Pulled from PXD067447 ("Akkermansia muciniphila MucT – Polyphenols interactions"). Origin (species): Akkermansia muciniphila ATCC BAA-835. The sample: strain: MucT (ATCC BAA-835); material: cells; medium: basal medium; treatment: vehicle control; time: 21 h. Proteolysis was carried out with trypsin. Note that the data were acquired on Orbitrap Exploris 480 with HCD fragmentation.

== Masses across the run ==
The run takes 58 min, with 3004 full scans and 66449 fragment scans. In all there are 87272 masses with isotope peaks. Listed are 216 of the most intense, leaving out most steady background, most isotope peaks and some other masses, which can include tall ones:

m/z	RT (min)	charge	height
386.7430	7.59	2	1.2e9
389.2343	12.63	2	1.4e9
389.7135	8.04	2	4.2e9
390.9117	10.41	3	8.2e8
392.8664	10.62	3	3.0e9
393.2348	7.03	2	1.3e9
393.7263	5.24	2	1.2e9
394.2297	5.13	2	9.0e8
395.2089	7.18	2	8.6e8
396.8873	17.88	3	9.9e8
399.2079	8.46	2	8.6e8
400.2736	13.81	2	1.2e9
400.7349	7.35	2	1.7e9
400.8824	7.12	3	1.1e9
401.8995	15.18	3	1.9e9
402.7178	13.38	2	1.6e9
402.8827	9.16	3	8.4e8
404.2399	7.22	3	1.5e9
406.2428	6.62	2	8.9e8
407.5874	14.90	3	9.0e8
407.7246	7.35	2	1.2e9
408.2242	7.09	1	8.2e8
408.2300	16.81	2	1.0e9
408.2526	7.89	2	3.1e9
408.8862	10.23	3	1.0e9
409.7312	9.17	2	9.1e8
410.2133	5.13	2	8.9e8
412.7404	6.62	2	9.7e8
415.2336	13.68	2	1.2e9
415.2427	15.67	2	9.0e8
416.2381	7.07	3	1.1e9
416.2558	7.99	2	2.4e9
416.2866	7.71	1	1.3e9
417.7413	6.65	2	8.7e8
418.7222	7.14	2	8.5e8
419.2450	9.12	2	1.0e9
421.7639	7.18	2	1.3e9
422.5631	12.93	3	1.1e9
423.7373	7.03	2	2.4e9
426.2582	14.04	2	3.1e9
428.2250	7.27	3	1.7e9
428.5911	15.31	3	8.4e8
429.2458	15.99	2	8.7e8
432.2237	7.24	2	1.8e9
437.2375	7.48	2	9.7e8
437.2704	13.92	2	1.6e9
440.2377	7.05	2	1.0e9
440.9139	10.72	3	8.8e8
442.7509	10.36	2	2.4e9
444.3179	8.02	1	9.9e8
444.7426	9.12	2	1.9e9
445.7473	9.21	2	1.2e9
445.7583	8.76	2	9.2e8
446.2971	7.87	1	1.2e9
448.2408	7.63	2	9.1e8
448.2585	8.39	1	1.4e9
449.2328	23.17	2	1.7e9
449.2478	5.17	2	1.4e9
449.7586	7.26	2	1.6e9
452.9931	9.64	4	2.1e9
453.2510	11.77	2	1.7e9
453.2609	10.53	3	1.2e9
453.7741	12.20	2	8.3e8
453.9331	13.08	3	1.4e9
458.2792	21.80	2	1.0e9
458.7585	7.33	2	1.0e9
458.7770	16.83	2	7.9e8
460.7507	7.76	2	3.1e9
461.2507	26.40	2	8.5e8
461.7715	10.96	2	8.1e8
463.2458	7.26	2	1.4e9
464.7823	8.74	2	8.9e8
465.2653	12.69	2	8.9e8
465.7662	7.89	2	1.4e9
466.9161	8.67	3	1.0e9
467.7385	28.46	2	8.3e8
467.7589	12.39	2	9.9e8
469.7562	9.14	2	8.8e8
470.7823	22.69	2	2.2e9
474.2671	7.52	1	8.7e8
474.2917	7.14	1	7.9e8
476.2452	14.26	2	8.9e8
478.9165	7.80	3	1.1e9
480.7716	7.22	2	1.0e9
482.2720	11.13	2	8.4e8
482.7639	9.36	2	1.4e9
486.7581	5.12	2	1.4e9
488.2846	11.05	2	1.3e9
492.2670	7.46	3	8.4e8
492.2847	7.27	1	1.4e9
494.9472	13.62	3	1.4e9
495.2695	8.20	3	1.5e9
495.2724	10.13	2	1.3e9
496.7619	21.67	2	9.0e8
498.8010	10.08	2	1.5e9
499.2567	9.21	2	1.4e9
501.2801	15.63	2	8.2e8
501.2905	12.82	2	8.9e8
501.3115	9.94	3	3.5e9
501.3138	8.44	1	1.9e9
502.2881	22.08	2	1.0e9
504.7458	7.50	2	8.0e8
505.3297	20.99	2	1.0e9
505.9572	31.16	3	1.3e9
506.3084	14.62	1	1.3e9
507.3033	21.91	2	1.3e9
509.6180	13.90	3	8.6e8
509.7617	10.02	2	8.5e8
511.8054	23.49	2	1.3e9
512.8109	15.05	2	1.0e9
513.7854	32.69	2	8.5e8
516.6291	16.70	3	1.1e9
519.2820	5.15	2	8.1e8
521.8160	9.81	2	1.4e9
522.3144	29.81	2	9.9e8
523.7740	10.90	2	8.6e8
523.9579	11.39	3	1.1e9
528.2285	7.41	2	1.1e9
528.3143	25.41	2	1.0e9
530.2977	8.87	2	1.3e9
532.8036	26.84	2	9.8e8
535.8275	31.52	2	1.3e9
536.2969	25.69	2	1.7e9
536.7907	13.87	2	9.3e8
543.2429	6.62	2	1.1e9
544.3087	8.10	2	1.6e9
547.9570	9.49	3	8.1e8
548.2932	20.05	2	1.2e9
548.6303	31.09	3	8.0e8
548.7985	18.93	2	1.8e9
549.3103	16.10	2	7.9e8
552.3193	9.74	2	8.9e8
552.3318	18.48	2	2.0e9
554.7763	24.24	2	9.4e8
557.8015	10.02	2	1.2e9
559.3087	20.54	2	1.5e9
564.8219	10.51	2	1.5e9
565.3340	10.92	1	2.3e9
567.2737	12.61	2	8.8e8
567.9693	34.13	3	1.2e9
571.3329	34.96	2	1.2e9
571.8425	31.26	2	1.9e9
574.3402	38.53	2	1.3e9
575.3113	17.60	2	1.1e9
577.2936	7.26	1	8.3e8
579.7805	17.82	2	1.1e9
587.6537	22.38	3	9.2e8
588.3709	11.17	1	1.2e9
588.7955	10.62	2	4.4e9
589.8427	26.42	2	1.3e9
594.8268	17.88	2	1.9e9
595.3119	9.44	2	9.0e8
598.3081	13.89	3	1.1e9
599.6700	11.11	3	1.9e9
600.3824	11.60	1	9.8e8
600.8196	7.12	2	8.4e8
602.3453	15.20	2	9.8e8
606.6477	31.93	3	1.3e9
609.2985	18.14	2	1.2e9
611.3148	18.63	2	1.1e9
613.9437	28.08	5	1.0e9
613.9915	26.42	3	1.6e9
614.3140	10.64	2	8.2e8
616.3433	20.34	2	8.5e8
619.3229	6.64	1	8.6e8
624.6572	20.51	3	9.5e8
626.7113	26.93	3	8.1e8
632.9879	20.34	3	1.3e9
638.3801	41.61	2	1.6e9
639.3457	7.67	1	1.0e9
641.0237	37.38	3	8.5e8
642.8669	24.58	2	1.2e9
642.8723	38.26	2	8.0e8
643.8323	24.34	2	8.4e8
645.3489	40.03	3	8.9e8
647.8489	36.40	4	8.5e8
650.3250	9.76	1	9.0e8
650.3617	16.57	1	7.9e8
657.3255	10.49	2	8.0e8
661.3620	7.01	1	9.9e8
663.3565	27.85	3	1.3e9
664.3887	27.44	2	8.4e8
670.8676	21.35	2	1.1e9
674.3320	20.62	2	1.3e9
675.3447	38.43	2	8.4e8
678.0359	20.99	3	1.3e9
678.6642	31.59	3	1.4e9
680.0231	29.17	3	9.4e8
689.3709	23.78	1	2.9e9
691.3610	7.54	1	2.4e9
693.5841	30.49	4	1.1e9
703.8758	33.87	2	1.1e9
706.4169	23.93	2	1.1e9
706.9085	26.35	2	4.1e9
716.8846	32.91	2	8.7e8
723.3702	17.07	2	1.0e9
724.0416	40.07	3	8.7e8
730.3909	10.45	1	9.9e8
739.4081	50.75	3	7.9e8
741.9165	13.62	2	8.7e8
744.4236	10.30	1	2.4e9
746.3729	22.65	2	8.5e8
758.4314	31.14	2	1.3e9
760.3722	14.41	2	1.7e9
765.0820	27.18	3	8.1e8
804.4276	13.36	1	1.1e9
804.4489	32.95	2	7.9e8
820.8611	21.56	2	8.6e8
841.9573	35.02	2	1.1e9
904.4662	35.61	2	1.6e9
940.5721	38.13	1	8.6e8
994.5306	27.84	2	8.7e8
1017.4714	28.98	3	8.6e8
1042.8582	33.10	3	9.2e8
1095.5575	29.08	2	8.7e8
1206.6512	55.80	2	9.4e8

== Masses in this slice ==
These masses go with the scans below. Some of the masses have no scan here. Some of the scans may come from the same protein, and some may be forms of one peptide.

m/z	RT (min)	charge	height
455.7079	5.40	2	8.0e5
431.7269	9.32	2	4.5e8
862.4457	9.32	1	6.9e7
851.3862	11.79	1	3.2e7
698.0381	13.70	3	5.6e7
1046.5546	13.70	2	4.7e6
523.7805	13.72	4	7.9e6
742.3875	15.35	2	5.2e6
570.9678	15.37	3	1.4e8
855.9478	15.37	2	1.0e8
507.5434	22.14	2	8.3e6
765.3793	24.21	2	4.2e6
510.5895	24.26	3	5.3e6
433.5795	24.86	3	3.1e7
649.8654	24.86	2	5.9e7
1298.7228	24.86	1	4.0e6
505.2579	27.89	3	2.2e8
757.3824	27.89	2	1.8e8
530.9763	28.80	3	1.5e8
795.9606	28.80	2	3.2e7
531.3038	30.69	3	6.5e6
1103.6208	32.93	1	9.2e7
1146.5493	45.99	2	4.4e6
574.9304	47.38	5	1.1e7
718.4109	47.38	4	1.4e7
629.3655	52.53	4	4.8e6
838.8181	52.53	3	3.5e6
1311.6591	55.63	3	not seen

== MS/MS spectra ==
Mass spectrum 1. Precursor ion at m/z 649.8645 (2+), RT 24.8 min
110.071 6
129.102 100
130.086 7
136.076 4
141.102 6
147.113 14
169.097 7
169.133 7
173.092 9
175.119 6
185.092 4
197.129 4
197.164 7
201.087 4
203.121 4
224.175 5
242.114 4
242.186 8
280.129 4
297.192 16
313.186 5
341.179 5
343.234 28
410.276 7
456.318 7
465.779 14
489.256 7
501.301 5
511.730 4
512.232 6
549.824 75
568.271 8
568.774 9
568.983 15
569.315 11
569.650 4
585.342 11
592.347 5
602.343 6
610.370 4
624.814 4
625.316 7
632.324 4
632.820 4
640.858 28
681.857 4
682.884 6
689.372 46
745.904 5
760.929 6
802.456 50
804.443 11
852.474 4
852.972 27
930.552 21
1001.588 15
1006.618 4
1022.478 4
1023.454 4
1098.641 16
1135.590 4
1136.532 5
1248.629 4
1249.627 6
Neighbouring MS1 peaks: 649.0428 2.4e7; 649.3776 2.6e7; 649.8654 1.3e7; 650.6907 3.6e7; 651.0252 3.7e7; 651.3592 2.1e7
Plausible peptides:
1. EAPAKLSLWQR (prob. 99%)
Interpreted peaks:
549.824 y9^2+
802.456 y6
689.372 y5
640.858 p-18^2+
930.552 y7
1098.641 y9
297.192 int(PAK)
1001.588 y8
465.779 y7^2+
585.342 y10^2+
173.092 a2
242.186 int(KL)
169.097 int(AP)
410.276 int(PAKL)
489.256 y3
602.343 y4
175.119 y1
141.102 int(AP-28)
501.301 y8^2+
592.347 b6-18
201.087 b2
280.129 b3-18

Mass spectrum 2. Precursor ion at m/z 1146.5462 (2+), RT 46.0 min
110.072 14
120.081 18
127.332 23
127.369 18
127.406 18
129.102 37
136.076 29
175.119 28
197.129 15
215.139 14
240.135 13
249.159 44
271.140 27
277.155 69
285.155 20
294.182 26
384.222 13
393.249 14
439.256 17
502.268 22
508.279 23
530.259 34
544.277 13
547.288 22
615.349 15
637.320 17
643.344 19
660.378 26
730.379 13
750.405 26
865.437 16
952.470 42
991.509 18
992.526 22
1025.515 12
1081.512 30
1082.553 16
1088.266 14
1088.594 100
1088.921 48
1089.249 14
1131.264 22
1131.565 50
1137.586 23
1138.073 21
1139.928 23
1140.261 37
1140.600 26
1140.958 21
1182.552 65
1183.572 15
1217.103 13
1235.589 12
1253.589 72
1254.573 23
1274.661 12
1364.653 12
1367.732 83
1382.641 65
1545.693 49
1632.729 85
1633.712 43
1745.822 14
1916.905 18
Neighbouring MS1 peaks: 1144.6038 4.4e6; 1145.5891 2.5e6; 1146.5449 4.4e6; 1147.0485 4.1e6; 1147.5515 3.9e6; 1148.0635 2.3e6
Plausible peptides:
1. LYVGNLSYEATESDLEDVFK (prob. 99%)
Interpreted peaks:
1632.729 y14
1253.589 y11
277.155 b2
1182.552 y10
1382.641 y12
1545.693 y13
249.159 a2
952.470 y8
129.102 y1-18
530.259 b5-17
1081.512 y9
136.076 imm. Y
271.140 int(VGN)
660.378 b6
750.405 y6
294.182 y2
508.279 y4
547.288 b5
285.155 int(GNL)
643.344 b6-17
1916.905 y17
120.081 imm. F
637.320 y5
865.437 y7
393.249 y3
1745.822 y15
384.222 int(VGNL)
730.379 b7-17
1235.589 y11-18

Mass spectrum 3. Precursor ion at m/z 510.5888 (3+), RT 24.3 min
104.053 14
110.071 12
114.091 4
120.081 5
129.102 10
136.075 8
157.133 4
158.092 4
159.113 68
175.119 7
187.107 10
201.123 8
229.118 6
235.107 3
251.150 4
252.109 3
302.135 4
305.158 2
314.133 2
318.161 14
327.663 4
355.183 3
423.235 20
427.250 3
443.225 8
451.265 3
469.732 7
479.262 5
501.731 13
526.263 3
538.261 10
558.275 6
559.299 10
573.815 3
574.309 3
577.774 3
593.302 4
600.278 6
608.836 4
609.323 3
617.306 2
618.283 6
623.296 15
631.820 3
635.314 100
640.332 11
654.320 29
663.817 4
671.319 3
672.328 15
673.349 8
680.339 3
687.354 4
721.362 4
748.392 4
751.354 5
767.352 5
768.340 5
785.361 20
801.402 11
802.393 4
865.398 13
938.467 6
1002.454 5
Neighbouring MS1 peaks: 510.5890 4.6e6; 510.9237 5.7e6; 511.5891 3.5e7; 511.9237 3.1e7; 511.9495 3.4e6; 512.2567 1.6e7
Plausible peptides:
1. SVDILHNQPFM(ox)GR (prob. 99%)
Interpreted peaks:
159.113 a2
672.328 y11^2+
623.296 y5
104.053 imm. M
501.731 y8^2+
865.398 y7
110.071 imm. H
801.402 y7-64
640.332 y11-64^2+
187.107 b2
559.299 y5-64
175.119 y1
469.732 y8-64^2+
558.275 y9^2+
120.081 imm. F
479.262 int(DILH)
751.354 y6
1002.454 y8
302.135 b3
663.817 y11-17^2+
158.092 y1-17
687.354 y6-64

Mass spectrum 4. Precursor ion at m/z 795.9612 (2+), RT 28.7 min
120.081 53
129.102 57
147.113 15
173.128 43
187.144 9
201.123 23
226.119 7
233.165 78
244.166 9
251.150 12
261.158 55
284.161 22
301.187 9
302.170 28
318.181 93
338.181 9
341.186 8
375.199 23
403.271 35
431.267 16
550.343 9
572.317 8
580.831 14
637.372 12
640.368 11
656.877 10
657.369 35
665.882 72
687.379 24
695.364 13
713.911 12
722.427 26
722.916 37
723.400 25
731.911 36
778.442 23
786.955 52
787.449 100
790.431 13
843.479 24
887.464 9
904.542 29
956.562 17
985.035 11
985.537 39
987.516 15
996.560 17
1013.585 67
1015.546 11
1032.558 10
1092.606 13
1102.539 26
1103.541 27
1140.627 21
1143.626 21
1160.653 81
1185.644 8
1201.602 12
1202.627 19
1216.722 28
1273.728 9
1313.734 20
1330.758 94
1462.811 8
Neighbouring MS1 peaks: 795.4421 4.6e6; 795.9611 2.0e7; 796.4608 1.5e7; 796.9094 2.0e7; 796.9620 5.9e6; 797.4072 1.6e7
Plausible peptides:
1. FLGLFGIRPSKNNK (prob. 99%)
Interpreted peaks:
787.449 p-17^2+
1330.758 b12
318.181 b3
1160.653 y10
233.165 a2
665.882 b12^2+
1013.585 y9
129.102 y1-18
261.158 b2
120.081 imm. F
786.955 p-18^2+
403.271 a4
657.369 b12-17^2+
904.542 b8
1216.722 b11
722.427 y13^2+
687.379 y6
843.479 y7
375.199 y3
1143.626 y10-17
1313.734 b12-17
996.560 y9-17
956.562 y8
431.267 b4
147.113 y1
580.831 y10^2+
637.372 y11^2+
656.877 b12-18^2+
1273.728 y11
572.317 y5-18

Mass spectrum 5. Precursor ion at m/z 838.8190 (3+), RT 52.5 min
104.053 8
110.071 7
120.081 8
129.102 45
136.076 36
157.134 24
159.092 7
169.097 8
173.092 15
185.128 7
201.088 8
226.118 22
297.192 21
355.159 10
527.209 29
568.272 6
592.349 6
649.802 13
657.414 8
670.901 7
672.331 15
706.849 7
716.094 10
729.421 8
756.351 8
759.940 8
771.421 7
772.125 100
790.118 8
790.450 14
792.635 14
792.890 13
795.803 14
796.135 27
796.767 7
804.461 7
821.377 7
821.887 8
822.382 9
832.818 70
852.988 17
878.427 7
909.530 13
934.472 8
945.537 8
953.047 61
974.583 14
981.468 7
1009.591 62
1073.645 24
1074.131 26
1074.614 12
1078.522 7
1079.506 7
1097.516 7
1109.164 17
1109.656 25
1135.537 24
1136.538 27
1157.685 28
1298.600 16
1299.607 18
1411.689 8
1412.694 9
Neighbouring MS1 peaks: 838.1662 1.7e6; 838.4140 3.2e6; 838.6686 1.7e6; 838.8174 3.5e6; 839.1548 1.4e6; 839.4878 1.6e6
Against scan 1, the neutral mass is about 1215.72 Da heavier. The peaks in common include that scan's b2. Moved by the same mass, divided by the ion's charge: scan 1's y7^2+ to 1073.645 (y18^2+ here), y8^2+ to 1109.164 (y19^2+ here), y9^2+ to 1157.685 (y20^2+ here).
Plausible peptides:
1. EAPAKLSLWQRFLGLFGIRPSK (prob. 99%)
Interpreted peaks:
772.125 y20^3+
832.818 p-18^3+
1009.591 y17^2+
953.047 y16^2+
129.102 y1-18
1157.685 y20^2+
796.135 y21^3+ 13C
1109.656 y19^2+ 13C
1073.645 y18^2+
297.192 int(PAK)
852.988 y14^2+
1109.164 y19^2+
173.092 a2
790.450 b14-18^2+
974.583 y9
795.803 y21^3+
909.530 y15^2+
201.088 b2
759.940 y13^2+
657.414 y6
120.081 imm. F
159.092 imm. W
804.461 y7
592.349 b6-18
Probably mixed in: ALPQEGDPTLMQKIGDMILYGGSYVHETASK/4 at m/z 838.17, with b2 185.128, y6 672.331, y8 934.472, y10 1078.522, y11 1135.537, y12 1298.600, y13 1411.689

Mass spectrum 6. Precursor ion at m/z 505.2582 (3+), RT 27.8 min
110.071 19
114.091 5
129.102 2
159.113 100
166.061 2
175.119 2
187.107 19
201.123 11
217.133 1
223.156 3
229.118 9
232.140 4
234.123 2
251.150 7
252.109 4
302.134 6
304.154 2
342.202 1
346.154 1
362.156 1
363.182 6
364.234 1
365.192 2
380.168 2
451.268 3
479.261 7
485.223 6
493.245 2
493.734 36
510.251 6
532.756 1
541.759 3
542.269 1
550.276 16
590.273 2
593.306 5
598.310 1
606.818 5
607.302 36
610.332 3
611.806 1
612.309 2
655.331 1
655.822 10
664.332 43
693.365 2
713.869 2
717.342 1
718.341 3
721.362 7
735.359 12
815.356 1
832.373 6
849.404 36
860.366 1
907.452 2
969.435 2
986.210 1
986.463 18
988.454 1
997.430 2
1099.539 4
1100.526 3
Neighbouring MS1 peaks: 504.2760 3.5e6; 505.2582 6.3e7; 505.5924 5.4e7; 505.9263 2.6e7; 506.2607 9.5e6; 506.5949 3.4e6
Against scan 3, this peptide measures about 15.99 Da lighter. Shared peaks include that scan's b2, b3 and y1. Moved by the same mass, divided by the ion's charge: that scan's y5 to 607.302, y6 to 735.359, y7 to 849.404, y8 to 986.463, y8^2+ to 493.734.
Plausible peptides:
1. SVDILHNQPFMGR (prob. 99%)
Interpreted peaks:
159.113 a2
664.332 y11^2+
493.734 y8^2+
607.302 y5
849.404 y7
110.071 imm. H
187.107 b2
986.463 y8
550.276 y9^2+
735.359 y6
201.123 int(DI-28)
655.822 y11-17^2+
229.118 int(DI)
479.261 int(DILH)
251.150 int(LH)
832.373 y7-17
302.134 b3
363.182 y3
485.223 y8-17^2+
510.251 y4
606.818 y10^2+
1099.539 y9
232.140 y2
252.109 int(HN)
223.156 int(LH-28)
541.759 y9-17^2+
380.168 int(HNQ)
175.119 y1
969.435 y8-17
304.154 y5^2+
365.192 int(LHN)
590.273 y5-17
713.869 y12^2+
598.310 y10-17^2+
364.234 int(ILH)
346.154 y3-17
655.331 y11-18^2+
342.202 int(DIL)

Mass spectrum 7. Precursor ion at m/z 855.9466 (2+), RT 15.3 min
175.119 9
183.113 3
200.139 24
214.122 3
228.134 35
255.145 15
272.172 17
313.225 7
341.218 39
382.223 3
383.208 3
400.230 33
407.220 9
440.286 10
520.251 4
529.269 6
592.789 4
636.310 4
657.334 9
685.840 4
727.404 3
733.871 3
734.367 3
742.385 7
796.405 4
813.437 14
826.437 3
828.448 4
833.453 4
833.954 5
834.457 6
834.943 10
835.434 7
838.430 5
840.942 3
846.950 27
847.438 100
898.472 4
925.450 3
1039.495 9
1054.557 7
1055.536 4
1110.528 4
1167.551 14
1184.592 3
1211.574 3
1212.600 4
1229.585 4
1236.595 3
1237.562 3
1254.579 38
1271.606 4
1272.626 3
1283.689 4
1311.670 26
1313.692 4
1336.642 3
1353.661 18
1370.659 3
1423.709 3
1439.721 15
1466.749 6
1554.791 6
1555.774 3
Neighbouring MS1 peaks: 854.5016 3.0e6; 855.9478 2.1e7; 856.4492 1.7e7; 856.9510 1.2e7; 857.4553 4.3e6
Plausible peptides:
1. NLLVSGANERQEQPR (prob. 99%)
Interpreted peaks:
847.438 p-17^2+
341.218 b3
1254.579 y11-17
228.134 b2
400.230 y3
846.950 p-18^2+
1311.670 b12
200.139 a2
1353.661 y12-17
272.172 y2
1439.721 b13
255.145 y2-17
813.437 y6
1167.551 y10-17
440.286 b4
175.119 y1
657.334 y5
1039.495 y8-17
313.225 a3
742.385 y13^2+
1054.557 b10
1466.749 y13-17
529.269 y4
685.840 y12^2+
592.789 y10^2+
1110.528 y9-17
1271.606 y11
796.405 y6-17
636.310 y11^2+
520.251 y8-17^2+
898.472 b9
925.450 y7-17
734.367 y13-17^2+ 13C
383.208 y3-17
1370.659 y12
1184.592 y10
733.871 y13-17^2+

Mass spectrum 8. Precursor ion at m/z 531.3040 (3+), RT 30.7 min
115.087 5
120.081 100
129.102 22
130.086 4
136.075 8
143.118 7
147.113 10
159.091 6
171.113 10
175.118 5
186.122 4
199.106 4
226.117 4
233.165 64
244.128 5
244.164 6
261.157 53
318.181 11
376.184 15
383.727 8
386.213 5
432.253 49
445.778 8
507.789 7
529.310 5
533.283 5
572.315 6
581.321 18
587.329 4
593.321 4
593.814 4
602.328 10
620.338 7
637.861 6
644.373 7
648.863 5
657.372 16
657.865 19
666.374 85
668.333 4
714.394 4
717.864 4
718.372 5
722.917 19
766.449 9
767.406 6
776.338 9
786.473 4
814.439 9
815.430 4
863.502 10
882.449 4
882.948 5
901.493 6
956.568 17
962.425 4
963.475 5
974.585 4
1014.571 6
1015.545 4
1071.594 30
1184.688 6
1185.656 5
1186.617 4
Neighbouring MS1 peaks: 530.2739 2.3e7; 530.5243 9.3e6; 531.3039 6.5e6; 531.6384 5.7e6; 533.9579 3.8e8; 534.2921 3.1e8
Against scan 4, this peptide measures about 0.98 Da heavier. Shared peaks include scan 4's b2, b3 and y1. Shifted by that mass, divided by the ion's charge: that scan's b12^2+ to 666.374, y3 to 376.184, y9 to 1014.571, y10^2+ to 581.321, y11^2+ to 637.861.
Plausible peptides:
1. FLGLFGIRPSKN(deam)NK (prob. 65%)
2. FLGLFGIRPSKNN(deam)K (prob. 35%)
Too few site-determining ions to place the modification firmly.
Interpreted peaks under the best match:
120.081 imm. F
666.374 b12^2+
233.165 a2
261.157 b2
1071.594 b10-17
129.102 y1-18
722.917 y13^2+
657.865 b12-17^2+
581.321 y10^2+
657.372 b12-18^2+
376.184 y3
318.181 b3
171.113 int(LG)
147.113 y1
507.789 y9^2+
143.118 int(LG-28)
1014.571 y9
637.861 y11^2+
572.315 y10-18^2+
244.128 y2-17
130.086 y1-17
714.394 b13-18^2+

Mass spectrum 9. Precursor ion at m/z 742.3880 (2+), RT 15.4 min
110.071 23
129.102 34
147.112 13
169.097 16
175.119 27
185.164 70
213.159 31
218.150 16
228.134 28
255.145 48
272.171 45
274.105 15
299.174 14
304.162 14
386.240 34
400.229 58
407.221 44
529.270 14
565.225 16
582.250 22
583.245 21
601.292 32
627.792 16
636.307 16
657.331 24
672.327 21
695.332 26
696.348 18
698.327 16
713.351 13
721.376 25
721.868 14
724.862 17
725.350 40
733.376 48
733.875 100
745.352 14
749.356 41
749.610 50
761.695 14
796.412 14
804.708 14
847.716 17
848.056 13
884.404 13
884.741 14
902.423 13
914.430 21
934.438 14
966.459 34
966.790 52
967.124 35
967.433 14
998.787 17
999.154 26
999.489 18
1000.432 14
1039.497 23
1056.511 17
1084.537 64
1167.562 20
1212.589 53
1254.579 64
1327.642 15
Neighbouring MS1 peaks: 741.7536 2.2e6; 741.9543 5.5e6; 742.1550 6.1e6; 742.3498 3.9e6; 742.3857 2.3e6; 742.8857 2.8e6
Relative to scan 7, this peptide measures about 227.12 Da lighter. The two peak together, so the shorter may have broken off the longer in the ion source. The peaks in common include that scan's y1, y2, y3, y4, y5 and y11^2+. Moved by the same mass: scan 7's b12 to 1084.537 (b10 here), b13 to 1212.589 (b11 here).
Plausible peptides:
1. LVSGANERQEQPR (prob. 99%)
Interpreted peaks:
733.875 p-17^2+
185.164 a2
1254.579 y11-17
1084.537 b10
400.229 y3
1212.589 b11
733.376 p-18^2+
255.145 y2-17
272.171 y2
407.221 y6^2+
213.159 b2
175.119 y1
657.331 y5
1039.497 y8-17
1056.511 y8
627.792 y11-17^2+
636.307 y11^2+
529.270 y4
796.412 y6-17

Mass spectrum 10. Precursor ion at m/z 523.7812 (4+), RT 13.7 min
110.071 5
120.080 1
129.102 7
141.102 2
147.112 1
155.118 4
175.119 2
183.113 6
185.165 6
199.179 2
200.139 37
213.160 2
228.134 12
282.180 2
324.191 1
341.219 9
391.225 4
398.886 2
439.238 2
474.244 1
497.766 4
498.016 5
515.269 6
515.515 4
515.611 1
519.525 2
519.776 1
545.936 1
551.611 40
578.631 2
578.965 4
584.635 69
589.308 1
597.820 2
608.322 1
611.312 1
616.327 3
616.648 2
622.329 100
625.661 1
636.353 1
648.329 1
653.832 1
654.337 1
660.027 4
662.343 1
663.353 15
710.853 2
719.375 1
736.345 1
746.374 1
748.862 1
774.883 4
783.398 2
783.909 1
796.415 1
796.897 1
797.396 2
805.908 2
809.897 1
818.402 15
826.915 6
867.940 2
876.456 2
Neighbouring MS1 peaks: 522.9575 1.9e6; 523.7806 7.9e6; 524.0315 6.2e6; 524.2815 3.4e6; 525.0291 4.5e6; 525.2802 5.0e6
Against scan 7, the neutral mass is about 381.22 Da heavier. The peaks in common include scan 7's b2, b3 and y1. Shifted by that mass, divided by the ion's charge: scan 7's y10^2+ to 783.398 (y13^2+ here), y11^2+ to 826.915 (y14^2+ here), y12^2+ to 876.456 (y15^2+ here).
Plausible peptides:
1. NLLVSGANERQEQPRQPR (prob. 99%)
Interpreted peaks:
622.329 y16^3+
584.635 y15^3+
551.611 y14^3+
200.139 a2
818.402 y14-17^2+
228.134 b2
341.219 b3
826.915 y14^2+
185.165 int(LV-28)
774.883 y13-17^2+
391.225 y6^2+
660.027 y17^3+
710.853 y11-17^2+
175.119 y1
867.940 y15-17^2+
213.160 int(LV)
519.525 p-17^4+
398.886 y9^3+
597.820 y9^2+
876.456 y15^2+
783.398 y13^2+
636.353 y5-17
324.191 b3-17
746.374 y12-17^2+
519.776 y8^2+
589.308 y9-17^2+
662.343 y10^2+
654.337 y10-17^2+ 13C
719.375 y11^2+
653.832 y10-17^2+

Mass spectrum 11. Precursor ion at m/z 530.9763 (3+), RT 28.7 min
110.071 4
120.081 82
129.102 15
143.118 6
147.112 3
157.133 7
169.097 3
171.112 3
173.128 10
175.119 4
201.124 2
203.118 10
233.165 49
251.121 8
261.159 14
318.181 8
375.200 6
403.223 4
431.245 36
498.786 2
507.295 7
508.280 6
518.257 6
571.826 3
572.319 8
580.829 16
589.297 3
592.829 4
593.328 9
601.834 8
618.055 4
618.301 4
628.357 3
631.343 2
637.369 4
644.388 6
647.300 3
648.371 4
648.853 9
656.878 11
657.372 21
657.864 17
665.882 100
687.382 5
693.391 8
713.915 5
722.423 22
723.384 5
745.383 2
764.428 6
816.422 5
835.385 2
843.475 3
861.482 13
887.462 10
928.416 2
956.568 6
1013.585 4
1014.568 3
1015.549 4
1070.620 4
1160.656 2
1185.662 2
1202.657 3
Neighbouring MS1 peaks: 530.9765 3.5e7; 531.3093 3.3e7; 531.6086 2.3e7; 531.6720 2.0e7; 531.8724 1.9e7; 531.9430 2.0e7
The same neutral mass as scan 4, in a different charge state and at about the same time. The peaks in common include scan 4's y6, y7, y8, y9, y10, y10^2+, y11^2+ and y13^2+.
Plausible peptides:
1. FLGLFGIRPSKNNK (prob. 99%)
Interpreted peaks:
665.882 b12^2+
120.081 imm. F
233.165 a2
722.423 y13^2+
657.372 b12-17^2+
580.829 y10^2+
129.102 y1-18
261.159 b2
656.878 b12-18^2+
318.181 b3
572.319 y5-18
507.295 y9^2+
143.118 int(LG-28)
956.568 y8
375.200 y3
687.382 y6
637.369 y11^2+
1070.620 b10-18
1013.585 y9
147.112 y1
171.112 int(LG)
628.357 y11-18^2+
571.826 y10-18^2+
843.475 y7
1160.656 y10
498.786 y9-17^2+
Probably mixed in: FMEGLKAANIDLDR/3 at m/z 531.61, with y1 175.119, y4 518.257, y5 631.343, y6 745.383, y7 816.422, y8 887.462, y9 1015.549, y11 1185.662

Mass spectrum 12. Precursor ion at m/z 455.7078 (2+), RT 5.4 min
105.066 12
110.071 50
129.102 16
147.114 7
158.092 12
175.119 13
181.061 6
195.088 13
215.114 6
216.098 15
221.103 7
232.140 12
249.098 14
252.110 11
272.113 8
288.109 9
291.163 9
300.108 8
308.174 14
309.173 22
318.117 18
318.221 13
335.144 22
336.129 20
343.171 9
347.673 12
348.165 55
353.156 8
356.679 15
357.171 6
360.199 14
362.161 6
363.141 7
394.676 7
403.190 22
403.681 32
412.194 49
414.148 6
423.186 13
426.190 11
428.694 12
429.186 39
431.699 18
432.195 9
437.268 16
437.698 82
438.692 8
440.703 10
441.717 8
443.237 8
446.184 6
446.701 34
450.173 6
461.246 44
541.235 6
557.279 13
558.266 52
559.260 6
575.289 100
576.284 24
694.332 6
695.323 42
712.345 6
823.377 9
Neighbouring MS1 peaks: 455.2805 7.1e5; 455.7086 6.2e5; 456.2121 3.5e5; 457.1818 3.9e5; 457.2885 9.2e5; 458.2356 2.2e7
Plausible peptides:
1. SQHN(-nh3)TQGR (prob. 75%)
2. anything else (prob. 25%)
Interpreted peaks:
348.165 y6^2+
558.266 y5
110.071 imm. H
412.194 y7^2+
461.246 y4
695.323 y6
446.701 p-18^2+
403.681 y7-17^2+
403.190 y7-18^2+
335.144 b3-18
336.129 b3-17
216.098 b2
360.199 y3
175.119 y1
158.092 y1-17
232.140 y2
343.171 y3-17
823.377 y7
353.156 b3
443.237 y4-18
363.141 int(QHN(-nh3))
450.173 b4
215.114 y2-17
541.235 y5-17

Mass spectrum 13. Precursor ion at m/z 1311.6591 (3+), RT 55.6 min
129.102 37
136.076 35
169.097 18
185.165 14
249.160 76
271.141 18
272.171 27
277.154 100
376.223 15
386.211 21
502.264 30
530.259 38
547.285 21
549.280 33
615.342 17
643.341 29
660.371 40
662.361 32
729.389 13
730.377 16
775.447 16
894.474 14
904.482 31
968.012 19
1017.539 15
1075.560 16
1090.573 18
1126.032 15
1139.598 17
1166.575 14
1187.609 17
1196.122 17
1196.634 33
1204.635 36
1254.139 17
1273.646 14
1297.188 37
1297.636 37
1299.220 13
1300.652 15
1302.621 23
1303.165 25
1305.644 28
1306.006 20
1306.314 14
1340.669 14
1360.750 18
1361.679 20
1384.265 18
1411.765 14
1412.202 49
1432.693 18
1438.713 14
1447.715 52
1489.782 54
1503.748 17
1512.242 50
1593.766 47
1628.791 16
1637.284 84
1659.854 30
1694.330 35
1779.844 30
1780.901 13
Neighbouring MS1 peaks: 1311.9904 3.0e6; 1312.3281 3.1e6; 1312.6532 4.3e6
Compared with scan 2, the neutral mass is about 1640.88 Da heavier. Recurring here: scan 2's b2, b5 and b6.
Plausible peptides:
1. LYVGNLSYEATESDLEDVFKGIGEVNSVEIIYNPR (prob. 99%)
Interpreted peaks:
277.154 b2
1637.284 y29^2+
249.160 a2
1489.782 y13
1447.715 y26^2+
1512.242 y27^2+
1412.202 y25^2+
1593.766 y28^2+
660.371 b6
530.259 b5-17
1204.635 y10
136.076 imm. Y
549.280 y4
1196.634 y21^2+ 13C
662.361 y5
904.482 y7
1659.854 y15
643.341 b6-17
1305.644 p-18^3+
272.171 y2
386.211 y3
547.285 b5
1361.679 y24^2+
968.012 y17^2+
271.141 int(VGN)
1090.573 y9
1503.748 y27-17^2+
1196.122 y21^2+
1139.598 y20^2+
1187.609 y10-17
1628.791 y29-17^2+
775.447 y6
730.377 b7-17
376.223 b3
1017.539 y18^2+
894.474 y16^2+
1438.713 y26-18^2+
729.389 b7-18

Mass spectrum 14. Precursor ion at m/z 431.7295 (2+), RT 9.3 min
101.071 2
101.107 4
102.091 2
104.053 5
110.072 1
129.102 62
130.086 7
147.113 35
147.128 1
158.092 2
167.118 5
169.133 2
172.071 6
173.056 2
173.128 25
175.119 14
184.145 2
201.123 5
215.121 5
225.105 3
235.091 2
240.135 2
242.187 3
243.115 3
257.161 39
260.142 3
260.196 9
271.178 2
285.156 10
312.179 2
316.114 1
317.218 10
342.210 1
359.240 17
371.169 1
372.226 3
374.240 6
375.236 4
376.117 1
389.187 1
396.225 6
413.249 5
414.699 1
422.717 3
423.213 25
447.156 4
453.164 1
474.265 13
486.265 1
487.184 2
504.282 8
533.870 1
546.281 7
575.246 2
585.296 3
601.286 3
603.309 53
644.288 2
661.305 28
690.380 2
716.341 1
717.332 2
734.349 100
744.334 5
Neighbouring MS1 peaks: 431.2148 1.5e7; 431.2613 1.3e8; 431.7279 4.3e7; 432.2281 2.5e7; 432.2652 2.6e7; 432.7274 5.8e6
Plausible peptides:
1. KMEDAIR (prob. 90%)
Interpreted peaks:
734.349 y6
603.309 y5
423.213 p-17^2+
359.240 y3
175.119 y1
474.265 y4
104.053 imm. M
101.107 a1
447.156 int(MEDA)
585.296 y5-18
260.142 b2
243.115 b2-17
422.717 p-18^2+
158.092 y1-17
271.178 y2-17
487.184 b4-17
575.246 b5
376.117 int(MED)
342.210 y3-17
316.114 int(EDA)
716.341 y6-18
389.187 b3

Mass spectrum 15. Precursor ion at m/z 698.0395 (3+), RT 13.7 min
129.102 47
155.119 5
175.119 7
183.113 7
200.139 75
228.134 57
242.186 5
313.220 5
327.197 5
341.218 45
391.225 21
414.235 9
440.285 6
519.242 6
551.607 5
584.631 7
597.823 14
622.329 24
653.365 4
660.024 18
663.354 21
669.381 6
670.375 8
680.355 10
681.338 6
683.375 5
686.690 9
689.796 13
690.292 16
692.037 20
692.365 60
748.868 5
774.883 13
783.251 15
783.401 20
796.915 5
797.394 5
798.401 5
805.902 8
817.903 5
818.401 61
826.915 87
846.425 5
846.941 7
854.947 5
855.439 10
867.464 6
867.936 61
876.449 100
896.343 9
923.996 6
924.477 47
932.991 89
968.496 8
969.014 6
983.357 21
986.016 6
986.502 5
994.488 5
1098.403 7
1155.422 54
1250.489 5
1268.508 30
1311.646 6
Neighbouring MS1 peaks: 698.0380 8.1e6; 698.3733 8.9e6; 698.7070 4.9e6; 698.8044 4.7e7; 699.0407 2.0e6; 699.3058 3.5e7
Same neutral mass as scan 10, at another charge and at about the same time. Shared peaks include scan 10's y6^2+, y9^2+, y13^2+, y14^2+, y15^2+, y15^3+, y16^3+ and y17^3+.
Plausible peptides:
1. NLLVSGANERQEQPRQPR (prob. 99%)
Interpreted peaks:
876.449 y15^2+
932.991 y16^2+
826.915 y14^2+
200.139 a2
818.401 y14-17^2+
867.936 y15-17^2+
692.365 p-17^3+
228.134 b2
924.477 y16-17^2+
341.218 b3
622.329 y16^3+
391.225 y6^2+
783.401 y13^2+
692.037 p-18^3+
660.024 y17^3+
597.823 y9^2+
774.883 y13-17^2+
584.631 y15^3+
846.941 b15^2+
175.119 y1
440.285 b4
327.197 y5^2+
313.220 a3
817.903 y14-18^2+

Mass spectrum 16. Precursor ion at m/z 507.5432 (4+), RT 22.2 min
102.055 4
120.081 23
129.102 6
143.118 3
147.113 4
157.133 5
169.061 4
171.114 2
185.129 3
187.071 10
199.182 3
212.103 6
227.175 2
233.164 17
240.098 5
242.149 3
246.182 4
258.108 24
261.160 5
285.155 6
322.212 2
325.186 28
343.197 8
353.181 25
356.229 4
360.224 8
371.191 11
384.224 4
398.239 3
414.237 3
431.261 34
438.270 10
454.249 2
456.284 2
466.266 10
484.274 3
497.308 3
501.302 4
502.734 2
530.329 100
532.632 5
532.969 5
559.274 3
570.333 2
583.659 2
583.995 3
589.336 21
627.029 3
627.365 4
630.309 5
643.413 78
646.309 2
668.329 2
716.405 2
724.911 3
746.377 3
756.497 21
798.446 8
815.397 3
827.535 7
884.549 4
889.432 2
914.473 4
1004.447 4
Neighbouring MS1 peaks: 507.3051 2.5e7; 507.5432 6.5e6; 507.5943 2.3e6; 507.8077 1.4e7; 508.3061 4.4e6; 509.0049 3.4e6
Plausible peptides:
1. FLGLFGIRPSKNNKHAAR with an M+1 precursor (prob. 70%)
2. anything else (prob. 30%)
Interpreted peaks:
431.261 b4
120.081 imm. F
589.336 y16^3+
233.164 a2
798.446 y14^2+
532.969 y14^3+ 13C
261.160 b2
532.632 y14^3+
501.302 b9^2+
627.365 y17^3+ 13C
724.911 y13^2+
627.029 y17^3+
716.405 y13-17^2+
454.249 y4
570.333 y15^3+

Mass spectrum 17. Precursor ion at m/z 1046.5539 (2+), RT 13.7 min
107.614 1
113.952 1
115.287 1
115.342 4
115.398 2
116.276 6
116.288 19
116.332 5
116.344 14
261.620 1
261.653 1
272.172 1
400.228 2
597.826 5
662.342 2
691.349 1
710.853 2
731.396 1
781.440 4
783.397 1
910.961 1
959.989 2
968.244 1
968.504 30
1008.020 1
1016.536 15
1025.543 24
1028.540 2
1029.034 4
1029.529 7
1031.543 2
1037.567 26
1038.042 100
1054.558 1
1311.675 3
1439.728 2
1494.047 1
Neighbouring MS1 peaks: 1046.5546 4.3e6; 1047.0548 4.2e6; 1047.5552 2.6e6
The same neutral mass as scan 10, in a different charge state and at about the same time. Recurring here: that scan's y9^2+, y10^2+ and y13^2+.
Plausible peptides:
1. NLLVSGANERQEQPRQPR (prob. 90%)
Interpreted peaks:
1038.042 p-17^2+
1037.567 p-18^2+
597.826 y9^2+
781.440 y6
1311.675 b12
662.342 y10^2+
400.228 y3
1439.728 b13
710.853 y11-17^2+
272.172 y2
910.961 b16^2+
783.397 y13^2+
1054.558 b10

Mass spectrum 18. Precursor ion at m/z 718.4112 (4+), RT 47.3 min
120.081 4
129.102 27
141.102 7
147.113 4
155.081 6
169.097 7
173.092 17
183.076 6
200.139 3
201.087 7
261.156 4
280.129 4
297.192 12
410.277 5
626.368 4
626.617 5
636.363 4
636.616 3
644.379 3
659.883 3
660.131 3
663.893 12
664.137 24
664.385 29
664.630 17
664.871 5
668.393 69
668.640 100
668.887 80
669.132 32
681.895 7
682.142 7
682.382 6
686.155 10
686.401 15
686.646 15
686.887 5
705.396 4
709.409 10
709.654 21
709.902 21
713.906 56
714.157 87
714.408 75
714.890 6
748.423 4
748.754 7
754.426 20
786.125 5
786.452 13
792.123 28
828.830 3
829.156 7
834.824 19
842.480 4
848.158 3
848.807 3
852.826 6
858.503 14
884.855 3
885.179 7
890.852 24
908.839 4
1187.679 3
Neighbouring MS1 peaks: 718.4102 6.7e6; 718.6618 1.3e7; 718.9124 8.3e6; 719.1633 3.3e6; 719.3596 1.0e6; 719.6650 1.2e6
Relative to scan 5, this peptide measures about 356.18 Da heavier. Shared peaks include that scan's b2. Shifted by that mass, divided by the ion's charge: scan 5's y17^2+ to 1187.679 (y20^2+ here), y20^3+ to 890.852 (y23^3+ here).
Plausible peptides:
1. EAPAKLSLWQRFLGLFGIRPSKNNK (prob. 90%)
Interpreted peaks:
668.640 y23^4+ 13C
714.157 p-17^4+
668.887 y23^4+ 13C2
714.408 p-17^4+ 13C
668.393 y23^4+
713.906 p-18^4+
669.132 y23^4+ 13C3
792.123 y20^3+
129.102 y1-18
890.852 y23^3+
754.426 y19^3+
834.824 y21^3+
173.092 a2
858.503 y22^3+
297.192 int(PAK)
201.087 b2
183.076 b2-18
410.277 int(PAKL)
120.081 imm. F
908.839 b24^3+
147.113 y1
261.156 y2
705.396 b12-18^2+
280.129 b3-18
1187.679 y20^2+

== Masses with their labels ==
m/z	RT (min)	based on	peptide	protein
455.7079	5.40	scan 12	SQHN(-nh3)TQGR (uncertain)	RNP-1 like RNA-binding protein (B2UQR4), if the peptide is right
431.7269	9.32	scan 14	KMEDAIR	RNP-1 like RNA-binding protein (B2UQR4)
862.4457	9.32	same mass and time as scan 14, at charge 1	KMEDAIR	RNP-1 like RNA-binding protein (B2UQR4)
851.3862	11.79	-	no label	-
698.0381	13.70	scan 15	NLLVSGANERQEQPRQPR	RNP-1 like RNA-binding protein (B2UQR4)
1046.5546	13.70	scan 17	NLLVSGANERQEQPRQPR	RNP-1 like RNA-binding protein (B2UQR4)
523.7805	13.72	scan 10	NLLVSGANERQEQPRQPR	RNP-1 like RNA-binding protein (B2UQR4)
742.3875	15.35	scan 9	LVSGANERQEQPR	RNP-1 like RNA-binding protein (B2UQR4)
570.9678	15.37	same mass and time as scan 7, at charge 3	NLLVSGANERQEQPR	RNP-1 like RNA-binding protein (B2UQR4)
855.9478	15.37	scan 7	NLLVSGANERQEQPR	RNP-1 like RNA-binding protein (B2UQR4)
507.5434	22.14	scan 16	FLGLFGIRPSKNNKHAAR with an M+1 precursor (uncertain)	RNP-1 like RNA-binding protein (B2UQR4), if the peptide is right
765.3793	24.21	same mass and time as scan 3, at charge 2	SVDILHNQPFM(ox)GR	RNP-1 like RNA-binding protein (B2UQR4)
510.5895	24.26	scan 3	SVDILHNQPFM(ox)GR	RNP-1 like RNA-binding protein (B2UQR4)
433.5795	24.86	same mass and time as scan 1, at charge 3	EAPAKLSLWQR	RNP-1 like RNA-binding protein (B2UQR4)
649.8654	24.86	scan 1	EAPAKLSLWQR	RNP-1 like RNA-binding protein (B2UQR4)
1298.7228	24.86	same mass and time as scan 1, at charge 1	EAPAKLSLWQR	RNP-1 like RNA-binding protein (B2UQR4)
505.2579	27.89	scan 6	SVDILHNQPFMGR	RNP-1 like RNA-binding protein (B2UQR4)
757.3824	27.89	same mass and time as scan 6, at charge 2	SVDILHNQPFMGR	RNP-1 like RNA-binding protein (B2UQR4)
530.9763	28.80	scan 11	FLGLFGIRPSKNNK	RNP-1 like RNA-binding protein (B2UQR4)
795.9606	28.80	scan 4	FLGLFGIRPSKNNK	RNP-1 like RNA-binding protein (B2UQR4)
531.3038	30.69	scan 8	FLGLFGIRPSKN(deam)NK (site uncertain)	RNP-1 like RNA-binding protein (B2UQR4)
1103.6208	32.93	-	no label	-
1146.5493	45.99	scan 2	LYVGNLSYEATESDLEDVFK	RNP-1 like RNA-binding protein (B2UQR4)
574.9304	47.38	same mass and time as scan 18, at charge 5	EAPAKLSLWQRFLGLFGIRPSKNNK	RNP-1 like RNA-binding protein (B2UQR4)
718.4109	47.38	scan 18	EAPAKLSLWQRFLGLFGIRPSKNNK	RNP-1 like RNA-binding protein (B2UQR4)
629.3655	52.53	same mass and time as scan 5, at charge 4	EAPAKLSLWQRFLGLFGIRPSK	RNP-1 like RNA-binding protein (B2UQR4)
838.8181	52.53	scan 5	EAPAKLSLWQRFLGLFGIRPSK	RNP-1 like RNA-binding protein (B2UQR4)
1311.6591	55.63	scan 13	LYVGNLSYEATESDLEDVFKGIGEVNSVEIIYNPR	RNP-1 like RNA-binding protein (B2UQR4)

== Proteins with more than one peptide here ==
- Scans 1, 2, 3, 4, 5, 6, 7, 8, 9, 10, 11, 13, 14, 15, 17 and 18: 11 peptides of RNP-1 like RNA-binding protein (Amuc_0967, B2UQR4). These scans cover residues 42-66, 101-135 and 149-186 of its 221 residues. Scans 12 and 16 may belong here too.